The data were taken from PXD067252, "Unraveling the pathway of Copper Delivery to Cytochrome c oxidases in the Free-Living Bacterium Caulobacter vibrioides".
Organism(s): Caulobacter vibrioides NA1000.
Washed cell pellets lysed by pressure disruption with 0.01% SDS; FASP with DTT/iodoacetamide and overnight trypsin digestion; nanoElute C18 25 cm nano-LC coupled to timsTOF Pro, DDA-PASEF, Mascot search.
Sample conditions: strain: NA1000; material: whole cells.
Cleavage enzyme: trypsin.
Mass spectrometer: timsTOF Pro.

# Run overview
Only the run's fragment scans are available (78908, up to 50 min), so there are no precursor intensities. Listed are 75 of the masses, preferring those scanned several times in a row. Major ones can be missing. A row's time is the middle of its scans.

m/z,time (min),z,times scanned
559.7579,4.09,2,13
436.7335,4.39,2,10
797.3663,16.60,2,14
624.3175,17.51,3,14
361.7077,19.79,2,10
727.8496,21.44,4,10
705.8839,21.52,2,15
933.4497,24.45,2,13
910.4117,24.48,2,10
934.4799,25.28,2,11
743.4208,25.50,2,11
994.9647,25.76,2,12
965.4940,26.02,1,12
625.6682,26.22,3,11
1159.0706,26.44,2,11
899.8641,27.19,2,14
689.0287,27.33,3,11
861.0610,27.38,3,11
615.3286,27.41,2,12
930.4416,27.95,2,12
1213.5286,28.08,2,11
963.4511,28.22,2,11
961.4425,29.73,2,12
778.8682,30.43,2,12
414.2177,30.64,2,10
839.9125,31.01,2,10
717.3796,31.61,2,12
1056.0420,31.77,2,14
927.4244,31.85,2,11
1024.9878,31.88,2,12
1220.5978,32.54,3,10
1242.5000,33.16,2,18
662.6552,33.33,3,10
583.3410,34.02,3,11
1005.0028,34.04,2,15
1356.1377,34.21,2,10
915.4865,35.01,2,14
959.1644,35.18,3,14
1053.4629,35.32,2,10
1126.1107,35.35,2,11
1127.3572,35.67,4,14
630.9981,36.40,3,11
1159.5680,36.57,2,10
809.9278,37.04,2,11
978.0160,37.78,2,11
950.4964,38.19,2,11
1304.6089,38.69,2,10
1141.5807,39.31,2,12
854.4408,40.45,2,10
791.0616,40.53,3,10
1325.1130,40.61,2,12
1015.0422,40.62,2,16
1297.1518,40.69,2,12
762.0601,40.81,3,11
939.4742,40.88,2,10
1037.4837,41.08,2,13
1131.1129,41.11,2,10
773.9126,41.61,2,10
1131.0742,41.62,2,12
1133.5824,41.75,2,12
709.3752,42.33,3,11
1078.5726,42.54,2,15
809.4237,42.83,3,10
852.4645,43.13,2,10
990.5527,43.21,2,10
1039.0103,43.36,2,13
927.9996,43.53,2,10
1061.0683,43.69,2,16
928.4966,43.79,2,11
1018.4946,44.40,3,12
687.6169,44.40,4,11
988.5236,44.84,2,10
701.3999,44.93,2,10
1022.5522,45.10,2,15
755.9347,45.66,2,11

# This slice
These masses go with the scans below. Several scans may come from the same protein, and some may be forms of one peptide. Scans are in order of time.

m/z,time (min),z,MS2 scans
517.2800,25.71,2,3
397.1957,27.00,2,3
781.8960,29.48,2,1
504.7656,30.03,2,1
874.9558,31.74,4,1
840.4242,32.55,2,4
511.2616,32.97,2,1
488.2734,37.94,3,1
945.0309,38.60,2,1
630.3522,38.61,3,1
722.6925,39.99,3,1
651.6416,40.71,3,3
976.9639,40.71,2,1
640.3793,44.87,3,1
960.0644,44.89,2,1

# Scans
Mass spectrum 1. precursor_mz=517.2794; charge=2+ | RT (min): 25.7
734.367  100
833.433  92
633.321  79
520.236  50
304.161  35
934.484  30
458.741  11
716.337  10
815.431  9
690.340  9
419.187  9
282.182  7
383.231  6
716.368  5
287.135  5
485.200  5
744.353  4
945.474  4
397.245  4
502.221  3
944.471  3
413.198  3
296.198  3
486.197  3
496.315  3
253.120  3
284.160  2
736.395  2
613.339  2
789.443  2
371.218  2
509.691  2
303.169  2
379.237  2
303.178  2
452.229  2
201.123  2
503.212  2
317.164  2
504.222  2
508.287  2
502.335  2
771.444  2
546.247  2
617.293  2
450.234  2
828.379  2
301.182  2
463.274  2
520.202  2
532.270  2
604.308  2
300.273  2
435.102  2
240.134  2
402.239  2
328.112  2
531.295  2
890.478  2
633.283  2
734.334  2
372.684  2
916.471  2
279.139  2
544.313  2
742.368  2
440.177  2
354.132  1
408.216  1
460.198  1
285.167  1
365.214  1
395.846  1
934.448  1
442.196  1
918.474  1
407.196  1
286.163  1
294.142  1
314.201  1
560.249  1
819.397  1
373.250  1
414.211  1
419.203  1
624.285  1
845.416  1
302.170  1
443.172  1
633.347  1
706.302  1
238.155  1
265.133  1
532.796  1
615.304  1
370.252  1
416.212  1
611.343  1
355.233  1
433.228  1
Best match: VTVTLTDER [99%]
Source protein: 6-phosphogluconolactonase (pgl, Q9A6N1)
Annotated peaks: 201.123 [b2]; 282.182 [b3-H2O]; 284.160 [TVT-H2O internal]; 287.135 [y2-NH3]; 302.170 [TVT internal]; 304.161 [y2]; 317.164 [y5^2]; 383.231 [b4-H2O]; 408.216 [y7-H2O^2]; 419.187 [y3]; 458.741 [y8-H2O^2]; 496.315 [b5-H2O]; 502.221 [y4-H2O]; 503.212 [y4-NH3]; 520.236 [y4]; 615.304 [y5-H2O]; 633.321 [y5]; 734.367 [y6]; 815.431 [y7-H2O]; 833.433 [y7]; 916.471 [y8-H2O]; 934.484 [y8]

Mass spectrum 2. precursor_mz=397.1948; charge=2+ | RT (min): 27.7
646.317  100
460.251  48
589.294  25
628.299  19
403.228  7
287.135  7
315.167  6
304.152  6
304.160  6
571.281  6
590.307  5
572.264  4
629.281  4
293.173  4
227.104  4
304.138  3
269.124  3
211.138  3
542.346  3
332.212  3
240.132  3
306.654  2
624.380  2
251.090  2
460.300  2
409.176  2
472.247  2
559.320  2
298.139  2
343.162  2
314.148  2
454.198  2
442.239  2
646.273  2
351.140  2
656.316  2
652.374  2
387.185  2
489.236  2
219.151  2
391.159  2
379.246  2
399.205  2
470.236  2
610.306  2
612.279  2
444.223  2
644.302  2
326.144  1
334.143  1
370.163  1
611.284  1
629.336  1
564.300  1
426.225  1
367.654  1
Best match: FADGDIR [55%]
Source protein: Aldo/keto reductase (CA606_07285, A0A290MY58), if the peptide is right
Annotated peaks: 334.143 [b3]; 391.159 [b4]; 403.228 [y3]; 442.239 [y4-H2O]; 460.251 [y4]; 628.299 [y6-H2O]; 629.281 [y6-NH3]; 646.317 [y6]

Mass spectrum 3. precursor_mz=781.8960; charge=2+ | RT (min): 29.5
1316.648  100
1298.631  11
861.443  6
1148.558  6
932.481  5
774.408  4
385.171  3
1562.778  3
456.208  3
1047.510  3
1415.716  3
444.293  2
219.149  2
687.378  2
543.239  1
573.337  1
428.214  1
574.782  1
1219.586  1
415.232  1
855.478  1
Best match: FVPATDASSNEGLVR [99%]
Source protein: 6-phosphogluconolactonase (pgl, Q9A6N1)
Annotated peaks: 219.149 [a2]; 385.171 [PATD internal]; 415.232 [b4]; 444.293 [y4]; 456.208 [PATDA internal]; 543.239 [PATDAS internal]; 573.337 [y5]; 574.782 [y11^2]; 687.378 [y6]; 774.408 [y7]; 861.443 [y8]; 932.481 [y9]; 1047.510 [y10]; 1148.558 [y11]; 1219.586 [y12]; 1298.631 [y13-H2O]; 1316.648 [y13]; 1415.716 [y14]; 1562.778 [prec]

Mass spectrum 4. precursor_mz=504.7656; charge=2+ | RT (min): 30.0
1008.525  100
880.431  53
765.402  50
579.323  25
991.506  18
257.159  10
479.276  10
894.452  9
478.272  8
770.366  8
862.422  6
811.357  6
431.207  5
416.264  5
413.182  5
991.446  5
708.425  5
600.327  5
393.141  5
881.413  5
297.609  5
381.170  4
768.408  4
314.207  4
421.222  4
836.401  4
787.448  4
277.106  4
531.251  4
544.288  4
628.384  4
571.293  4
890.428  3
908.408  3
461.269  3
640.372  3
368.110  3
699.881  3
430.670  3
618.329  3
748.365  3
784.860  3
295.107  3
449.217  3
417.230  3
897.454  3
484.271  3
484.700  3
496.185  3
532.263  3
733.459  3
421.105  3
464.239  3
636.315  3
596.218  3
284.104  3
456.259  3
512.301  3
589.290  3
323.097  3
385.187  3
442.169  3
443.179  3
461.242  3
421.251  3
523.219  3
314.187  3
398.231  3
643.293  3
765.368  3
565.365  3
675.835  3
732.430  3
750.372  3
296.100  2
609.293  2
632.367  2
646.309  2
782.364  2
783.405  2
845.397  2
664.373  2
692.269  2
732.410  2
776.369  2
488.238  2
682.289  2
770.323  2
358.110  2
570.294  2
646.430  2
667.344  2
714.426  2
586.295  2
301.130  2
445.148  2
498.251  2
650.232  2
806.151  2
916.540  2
Best match: no reliable match

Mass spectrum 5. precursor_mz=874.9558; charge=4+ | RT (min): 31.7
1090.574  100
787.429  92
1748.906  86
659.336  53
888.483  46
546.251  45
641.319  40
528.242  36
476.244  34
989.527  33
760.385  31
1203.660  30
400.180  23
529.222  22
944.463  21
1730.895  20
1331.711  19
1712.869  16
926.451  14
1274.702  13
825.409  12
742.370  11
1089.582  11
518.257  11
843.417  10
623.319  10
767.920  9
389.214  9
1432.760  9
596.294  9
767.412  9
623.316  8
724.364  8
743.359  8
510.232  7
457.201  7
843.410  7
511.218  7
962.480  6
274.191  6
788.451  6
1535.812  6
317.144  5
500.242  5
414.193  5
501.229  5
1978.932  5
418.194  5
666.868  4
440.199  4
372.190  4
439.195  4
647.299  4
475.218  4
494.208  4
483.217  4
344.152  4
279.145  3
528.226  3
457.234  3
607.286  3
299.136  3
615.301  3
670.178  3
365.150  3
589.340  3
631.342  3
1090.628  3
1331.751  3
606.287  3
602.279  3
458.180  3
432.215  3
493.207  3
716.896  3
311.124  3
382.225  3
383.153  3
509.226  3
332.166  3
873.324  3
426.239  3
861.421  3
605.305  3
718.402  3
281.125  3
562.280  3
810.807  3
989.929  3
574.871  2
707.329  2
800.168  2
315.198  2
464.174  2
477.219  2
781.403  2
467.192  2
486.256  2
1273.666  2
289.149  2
Best match: unassigned

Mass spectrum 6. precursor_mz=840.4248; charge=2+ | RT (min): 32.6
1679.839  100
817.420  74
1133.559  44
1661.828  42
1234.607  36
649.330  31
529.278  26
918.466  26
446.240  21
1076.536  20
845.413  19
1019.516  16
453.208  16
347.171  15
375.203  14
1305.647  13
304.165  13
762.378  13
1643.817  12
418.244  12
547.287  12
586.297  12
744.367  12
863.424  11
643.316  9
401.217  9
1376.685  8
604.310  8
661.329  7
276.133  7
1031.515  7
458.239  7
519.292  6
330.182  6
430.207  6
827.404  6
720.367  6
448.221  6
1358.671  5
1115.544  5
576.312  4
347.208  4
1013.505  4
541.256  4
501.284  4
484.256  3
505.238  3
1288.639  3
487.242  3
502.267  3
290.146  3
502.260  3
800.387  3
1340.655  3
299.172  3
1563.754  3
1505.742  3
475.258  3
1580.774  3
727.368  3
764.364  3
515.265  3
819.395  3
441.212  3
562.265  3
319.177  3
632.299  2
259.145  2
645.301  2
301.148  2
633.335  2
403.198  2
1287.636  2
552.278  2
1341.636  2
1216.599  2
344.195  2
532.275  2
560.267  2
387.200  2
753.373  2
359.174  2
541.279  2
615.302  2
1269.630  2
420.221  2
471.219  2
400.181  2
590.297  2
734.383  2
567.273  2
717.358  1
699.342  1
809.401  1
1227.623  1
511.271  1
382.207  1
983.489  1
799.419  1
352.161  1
Best match: VGFAATGGTTPAPVYDR [99%]
Source protein: 6-phosphogluconolactonase (pgl, Q9A6N1)
Annotated peaks: 276.133 [GFA internal]; 290.146 [y2]; 301.148 [AATG internal]; 304.165 [b3]; 347.171 [GFAA internal]; 347.208 [a4]; 375.203 [b4]; 418.244 [a5]; 446.240 [b5]; 453.208 [y3]; 519.292 [a6]; 529.278 [b6-H2O]; 547.287 [b6]; 552.278 [y4]; 576.312 [a7]; 586.297 [b7-H2O]; 604.310 [b7]; 632.299 [y5-NH3]; 633.335 [a8]; 643.316 [b8-H2O]; 649.330 [y5]; 661.329 [b8]; 720.367 [y6]; 734.383 [a9]; 744.367 [b9-H2O]; 753.373 [y15-H2O^2]; 762.378 [b9]; 800.387 [y7-NH3]; 817.420 [y7]; 845.413 [b10-H2O]; 863.424 [b10]; 918.466 [y8]; 1013.505 [b12-H2O]; 1019.516 [y9]; 1031.515 [b12]; 1076.536 [y10]; 1115.544 [y11-H2O]; 1133.559 [y11]; 1216.599 [y12-H2O]; 1234.607 [y12]; 1287.636 [y13-H2O]; 1288.639 [y13-H2O iso1]; 1305.647 [y13]; 1358.671 [y14-H2O]; 1376.685 [y14]; 1563.754 [y16-NH3]; 1580.774 [y16]; 1679.839 [prec]

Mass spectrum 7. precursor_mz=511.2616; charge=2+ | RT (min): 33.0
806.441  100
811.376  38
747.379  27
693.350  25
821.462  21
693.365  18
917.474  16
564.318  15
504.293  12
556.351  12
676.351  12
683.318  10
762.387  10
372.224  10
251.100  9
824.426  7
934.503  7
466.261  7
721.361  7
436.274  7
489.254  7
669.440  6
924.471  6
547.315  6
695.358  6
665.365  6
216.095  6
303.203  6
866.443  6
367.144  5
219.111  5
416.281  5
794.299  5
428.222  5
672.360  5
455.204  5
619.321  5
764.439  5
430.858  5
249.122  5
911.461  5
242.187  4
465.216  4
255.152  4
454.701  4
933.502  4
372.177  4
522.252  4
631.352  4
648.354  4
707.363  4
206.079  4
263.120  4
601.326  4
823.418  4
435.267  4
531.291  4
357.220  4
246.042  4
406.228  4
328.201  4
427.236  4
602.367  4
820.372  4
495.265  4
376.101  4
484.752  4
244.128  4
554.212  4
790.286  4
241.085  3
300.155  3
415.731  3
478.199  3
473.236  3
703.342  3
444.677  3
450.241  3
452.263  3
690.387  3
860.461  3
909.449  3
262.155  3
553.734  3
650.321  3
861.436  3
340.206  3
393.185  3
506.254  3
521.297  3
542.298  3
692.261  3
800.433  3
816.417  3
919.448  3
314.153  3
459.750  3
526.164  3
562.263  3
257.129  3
Best match: no confident match

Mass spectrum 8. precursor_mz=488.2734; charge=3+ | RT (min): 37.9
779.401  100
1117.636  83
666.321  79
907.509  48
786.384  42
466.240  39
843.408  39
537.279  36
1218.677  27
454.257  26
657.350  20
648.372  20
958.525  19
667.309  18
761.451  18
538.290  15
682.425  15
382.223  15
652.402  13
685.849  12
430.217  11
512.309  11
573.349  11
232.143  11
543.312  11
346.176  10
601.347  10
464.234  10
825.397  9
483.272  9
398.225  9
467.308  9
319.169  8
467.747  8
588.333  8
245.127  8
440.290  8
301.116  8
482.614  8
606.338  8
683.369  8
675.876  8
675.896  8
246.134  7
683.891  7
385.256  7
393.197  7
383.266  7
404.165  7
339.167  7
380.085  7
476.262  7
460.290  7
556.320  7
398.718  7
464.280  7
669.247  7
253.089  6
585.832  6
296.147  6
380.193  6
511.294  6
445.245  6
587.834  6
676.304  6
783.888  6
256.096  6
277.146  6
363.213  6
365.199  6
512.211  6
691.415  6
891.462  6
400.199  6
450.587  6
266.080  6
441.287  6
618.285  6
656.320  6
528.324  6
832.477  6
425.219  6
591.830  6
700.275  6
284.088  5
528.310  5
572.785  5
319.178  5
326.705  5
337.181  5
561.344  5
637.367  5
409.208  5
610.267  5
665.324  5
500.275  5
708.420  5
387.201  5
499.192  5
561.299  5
Best match: PFTPIKLEAFGSR [99%]
Source protein: 6-phosphogluconolactonase (pgl, Q9A6N1)
Annotated peaks: 245.127 [b2]; 319.169 [y3]; 346.176 [b3]; 425.219 [b4-H2O]; 445.245 [y8-H2O^2]; 454.257 [y8^2]; 466.240 [y4]; 537.279 [y5]; 556.320 [b5]; 652.402 [PIKLEA internal]; 666.321 [y6]; 683.369 [y12^2]; 779.401 [y7]; 907.509 [y8]; 1117.636 [y10]; 1218.677 [y11]

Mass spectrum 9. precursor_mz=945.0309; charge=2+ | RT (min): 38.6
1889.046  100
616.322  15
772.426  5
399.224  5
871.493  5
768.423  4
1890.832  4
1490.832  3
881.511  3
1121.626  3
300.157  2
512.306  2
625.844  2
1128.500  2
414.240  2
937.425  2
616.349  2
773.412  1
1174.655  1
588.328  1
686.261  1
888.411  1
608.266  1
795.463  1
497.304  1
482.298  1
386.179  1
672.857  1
Best match: AIDVIQQLHVGVPAATEK [99%]
Source protein: Dimeric ferredoxin-like protein (CCNA_02350, A0A0H3C9L3)
Annotated peaks: 300.157 [b3]; 399.224 [b4]; 512.306 [b5]; 616.322 [y6]; 616.349 [y12-H2O^2]; 768.423 [b7]; 772.426 [y8]; 795.463 [y15^2]; 871.493 [y9]; 881.511 [b8]; 1121.626 [y11]; 1174.655 [b11]; 1490.832 [y14]; 1889.046 [prec]

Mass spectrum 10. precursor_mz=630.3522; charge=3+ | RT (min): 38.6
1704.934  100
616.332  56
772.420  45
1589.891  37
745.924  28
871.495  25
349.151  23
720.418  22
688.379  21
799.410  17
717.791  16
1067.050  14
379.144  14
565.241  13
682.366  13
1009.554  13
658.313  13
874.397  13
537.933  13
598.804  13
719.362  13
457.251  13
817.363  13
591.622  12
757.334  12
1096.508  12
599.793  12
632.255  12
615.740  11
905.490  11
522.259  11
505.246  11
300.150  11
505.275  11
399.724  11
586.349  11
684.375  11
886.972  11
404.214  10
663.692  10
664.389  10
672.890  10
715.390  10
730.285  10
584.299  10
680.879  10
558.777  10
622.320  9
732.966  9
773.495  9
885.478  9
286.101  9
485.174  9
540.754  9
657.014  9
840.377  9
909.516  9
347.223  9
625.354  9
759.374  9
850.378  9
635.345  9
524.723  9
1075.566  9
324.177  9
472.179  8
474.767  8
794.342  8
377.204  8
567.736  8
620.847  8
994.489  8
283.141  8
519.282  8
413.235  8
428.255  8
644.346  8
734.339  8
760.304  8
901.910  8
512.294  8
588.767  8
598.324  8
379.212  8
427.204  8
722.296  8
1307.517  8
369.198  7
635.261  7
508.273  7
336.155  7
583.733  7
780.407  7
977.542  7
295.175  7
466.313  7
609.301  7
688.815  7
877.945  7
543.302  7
The same neutral mass as scan 9, in a different charge state and at about the same time. Recurring here: that scan's b3, y6, y8 and y9.
Best match: AIDVIQQLHVGVPAATEK [99%]
Source protein: Dimeric ferredoxin-like protein (CCNA_02350, A0A0H3C9L3)
Annotated peaks: 300.150 [b3]; 377.204 [y3]; 379.212 [QLH internal]; 519.282 [y5]; 598.324 [y6-H2O]; 616.332 [y6]; 625.354 [y12^2]; 715.390 [y7]; 745.924 [y14^2]; 772.420 [y8]; 871.495 [y9]; 909.516 [y17^2]; 1589.891 [y15]; 1704.934 [y16]

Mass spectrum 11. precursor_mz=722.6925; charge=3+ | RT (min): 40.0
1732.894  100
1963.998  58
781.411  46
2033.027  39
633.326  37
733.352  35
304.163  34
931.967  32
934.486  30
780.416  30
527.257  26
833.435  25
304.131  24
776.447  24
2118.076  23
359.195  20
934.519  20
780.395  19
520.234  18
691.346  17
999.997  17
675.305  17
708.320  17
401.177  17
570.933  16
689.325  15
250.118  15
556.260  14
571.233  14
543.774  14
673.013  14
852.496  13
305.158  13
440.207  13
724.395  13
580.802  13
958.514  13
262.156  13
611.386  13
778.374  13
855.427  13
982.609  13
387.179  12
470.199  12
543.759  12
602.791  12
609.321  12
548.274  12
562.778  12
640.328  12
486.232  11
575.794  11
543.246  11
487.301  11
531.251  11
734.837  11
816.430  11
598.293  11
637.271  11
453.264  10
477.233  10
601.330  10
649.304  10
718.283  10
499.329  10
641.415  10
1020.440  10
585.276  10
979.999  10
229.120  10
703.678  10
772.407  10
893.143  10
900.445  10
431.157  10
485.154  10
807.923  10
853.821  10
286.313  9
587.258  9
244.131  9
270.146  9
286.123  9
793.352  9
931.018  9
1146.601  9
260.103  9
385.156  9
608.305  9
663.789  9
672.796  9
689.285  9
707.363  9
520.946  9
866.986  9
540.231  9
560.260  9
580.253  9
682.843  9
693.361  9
Compared with scan 1, this peptide measures about 1132.51 Da heavier. The peaks in common include scan 1's y2, y4, y5, y7 and y8.
Best match: MATMTAPWDKVTVTLTDER [90%]
Source protein: 6-phosphogluconolactonase (pgl, Q9A6N1)
Annotated peaks: 270.146 [TAP internal]; 286.123 [b3-H2O]; 304.131 [b3]; 304.163 [y2]; 401.177 [y3-H2O]; 520.234 [y4]; 633.326 [y5]; 780.416 [y13^2]; 816.430 [y7-NH3]; 833.435 [y7]; 931.967 [b17^2]; 934.486 [y8]; 1963.998 [y17]

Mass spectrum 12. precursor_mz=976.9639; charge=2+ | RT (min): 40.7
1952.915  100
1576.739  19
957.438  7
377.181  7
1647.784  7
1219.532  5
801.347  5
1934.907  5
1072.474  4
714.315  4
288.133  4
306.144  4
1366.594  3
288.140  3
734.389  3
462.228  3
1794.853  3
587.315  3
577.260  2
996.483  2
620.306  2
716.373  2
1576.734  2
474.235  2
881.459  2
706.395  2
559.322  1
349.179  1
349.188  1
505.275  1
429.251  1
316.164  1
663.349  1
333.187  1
Best match: ASFAPLFFDGVSHDESAR [99%]
Source protein: 6-phosphogluconolactonase (pgl, Q9A6N1)
Annotated peaks: 288.133 [b3-H2O]; 306.144 [b3]; 316.164 [y3-NH3]; 333.187 [y3]; 349.188 [a4]; 377.181 [b4]; 429.251 [FAPL internal]; 462.228 [y4]; 474.235 [b5]; 559.322 [a6]; 577.260 [y5]; 587.315 [b6]; 620.306 [PLFFD internal]; 706.395 [a7]; 714.315 [y6]; 716.373 [b7-H2O]; 734.389 [b7]; 801.347 [y7]; 881.459 [b8]; 957.438 [y9]; 996.483 [b9]; 1072.474 [y10]; 1219.532 [y11]; 1366.594 [y12]; 1576.739 [y14]; 1647.784 [y15]; 1794.853 [y16]; 1952.915 [prec]

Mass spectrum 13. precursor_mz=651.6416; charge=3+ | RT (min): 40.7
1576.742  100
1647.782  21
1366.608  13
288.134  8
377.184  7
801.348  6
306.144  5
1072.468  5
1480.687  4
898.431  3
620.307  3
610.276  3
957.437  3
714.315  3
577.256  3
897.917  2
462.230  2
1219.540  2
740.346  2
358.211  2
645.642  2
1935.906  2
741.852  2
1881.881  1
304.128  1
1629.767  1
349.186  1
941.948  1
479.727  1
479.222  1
The same neutral mass as scan 12, at another charge and at about the same time. The peaks in common include that scan's y6, y7, y9, y10, y11, y12, y14 and y15.
Best match: ASFAPLFFDGVSHDESAR [99%]
Source protein: 6-phosphogluconolactonase (pgl, Q9A6N1)
Annotated peaks: 288.134 [b3-H2O]; 306.144 [b3]; 349.186 [a4]; 358.211 [PLF internal]; 377.184 [b4]; 462.230 [y4]; 479.222 [y9^2]; 479.727 [y9^2 iso1]; 577.256 [y5]; 610.276 [y11^2]; 620.307 [PLFFD internal]; 645.642 [prec-H2O^3]; 714.315 [y6]; 740.346 [y13^2]; 801.348 [y7]; 897.917 [y16^2]; 957.437 [y9]; 1072.468 [y10]; 1219.540 [y11]; 1366.608 [y12]; 1576.742 [y14]; 1629.767 [y15-H2O]; 1647.782 [y15]; 1881.881 [y17]

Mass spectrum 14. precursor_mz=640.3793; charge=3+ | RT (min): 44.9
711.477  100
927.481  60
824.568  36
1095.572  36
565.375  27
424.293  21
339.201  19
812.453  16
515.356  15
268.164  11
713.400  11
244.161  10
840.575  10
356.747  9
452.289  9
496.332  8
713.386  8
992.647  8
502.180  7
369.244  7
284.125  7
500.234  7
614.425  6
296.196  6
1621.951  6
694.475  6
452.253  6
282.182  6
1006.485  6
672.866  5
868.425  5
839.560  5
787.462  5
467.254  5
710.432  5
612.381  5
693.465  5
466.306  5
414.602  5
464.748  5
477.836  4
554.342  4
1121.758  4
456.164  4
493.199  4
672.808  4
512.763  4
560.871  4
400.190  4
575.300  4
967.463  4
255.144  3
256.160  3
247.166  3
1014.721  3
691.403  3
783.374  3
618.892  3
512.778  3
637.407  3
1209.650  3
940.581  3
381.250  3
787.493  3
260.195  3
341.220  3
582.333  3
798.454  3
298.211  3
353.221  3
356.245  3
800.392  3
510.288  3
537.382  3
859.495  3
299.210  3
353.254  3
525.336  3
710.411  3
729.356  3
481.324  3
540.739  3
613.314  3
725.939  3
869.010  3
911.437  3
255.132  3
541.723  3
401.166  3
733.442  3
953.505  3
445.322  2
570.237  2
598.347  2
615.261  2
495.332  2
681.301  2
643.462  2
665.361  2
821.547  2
Best match: KALLDGDVDPALPVAAILK [99%]
Source protein: 6-phosphogluconolactonase (pgl, Q9A6N1)
Annotated peaks: 260.195 [y2]; 268.164 [PVA internal]; 282.182 [PAL internal]; 284.125 [DPA internal]; 296.196 [b3-NH3]; 298.211 [ALL internal]; 339.201 [PVAA internal]; 356.245 [y7^2]; 381.250 [ALPV internal]; 401.166 [LDGD internal]; 452.289 [PVAAI internal]; 512.763 [b10^2]; 515.356 [y5]; 554.342 [y11^2]; 565.375 [PVAAIL internal]; 614.425 [y6]; 711.477 [y7]; 713.386 [b7]; 812.453 [b8]; 824.568 [y8]; 927.481 [b9]; 992.647 [y10]; 1095.572 [b11]

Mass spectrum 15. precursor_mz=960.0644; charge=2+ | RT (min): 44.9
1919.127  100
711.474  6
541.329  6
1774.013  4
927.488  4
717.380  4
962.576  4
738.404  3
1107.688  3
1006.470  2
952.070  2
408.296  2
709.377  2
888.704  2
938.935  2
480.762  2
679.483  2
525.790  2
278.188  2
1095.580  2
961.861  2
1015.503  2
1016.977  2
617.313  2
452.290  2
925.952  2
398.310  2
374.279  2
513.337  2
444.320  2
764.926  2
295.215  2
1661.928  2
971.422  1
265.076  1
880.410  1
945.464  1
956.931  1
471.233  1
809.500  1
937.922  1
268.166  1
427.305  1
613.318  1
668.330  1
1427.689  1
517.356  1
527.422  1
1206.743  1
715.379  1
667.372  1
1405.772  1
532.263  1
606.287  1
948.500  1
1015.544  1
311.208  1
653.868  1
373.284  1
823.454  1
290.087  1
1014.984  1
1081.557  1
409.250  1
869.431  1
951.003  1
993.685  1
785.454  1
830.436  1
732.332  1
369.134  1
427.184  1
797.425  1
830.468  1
The same neutral mass as scan 14, in a different charge state and at about the same time. Shared peaks include that scan's b9, b11 and y7.
Best match: KALLDGDVDPALPVAAILK [99%]
Source protein: 6-phosphogluconolactonase (pgl, Q9A6N1)
Annotated peaks: 295.215 [b3-H2O]; 373.284 [y3]; 408.296 [b4-H2O]; 444.320 [y4]; 513.337 [a5]; 541.329 [b5]; 711.474 [y7]; 738.404 [b15^2]; 764.926 [b16-H2O^2]; 830.468 [b17^2]; 927.488 [b9]; 1095.580 [b11]; 1107.688 [y11]; 1206.743 [y12]; 1774.013 [y18-NH3]; 1919.127 [prec]

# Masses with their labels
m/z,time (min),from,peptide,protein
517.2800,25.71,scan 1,VTVTLTDER,pgl
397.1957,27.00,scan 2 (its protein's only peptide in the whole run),FADGDIR (uncertain),"Aldo/keto reductase (A0A290MY58), if the peptide is right (rests on one peptide)"
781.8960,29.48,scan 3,FVPATDASSNEGLVR,pgl
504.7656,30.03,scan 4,unknown,-
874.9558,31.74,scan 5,unknown,-
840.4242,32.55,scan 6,VGFAATGGTTPAPVYDR,pgl
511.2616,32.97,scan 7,unknown,-
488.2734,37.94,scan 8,PFTPIKLEAFGSR,pgl
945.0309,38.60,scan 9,AIDVIQQLHVGVPAATEK,Dimeric ferredoxin-like protein (A0A0H3C9L3)
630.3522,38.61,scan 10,AIDVIQQLHVGVPAATEK,Dimeric ferredoxin-like protein (A0A0H3C9L3)
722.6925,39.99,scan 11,MATMTAPWDKVTVTLTDER,pgl
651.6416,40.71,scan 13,ASFAPLFFDGVSHDESAR,pgl
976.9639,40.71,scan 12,ASFAPLFFDGVSHDESAR,pgl
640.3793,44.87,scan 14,KALLDGDVDPALPVAAILK,pgl
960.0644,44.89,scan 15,KALLDGDVDPALPVAAILK,pgl

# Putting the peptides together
- Scans 1, 3, 6, 8, 11, 12, 13, 14 and 15: 7 peptides of 6-phosphogluconolactonase (pgl, Q9A6N1). These scans cover residues 2-14, 39-89, 100-117 and 202-220 of its 232 residues.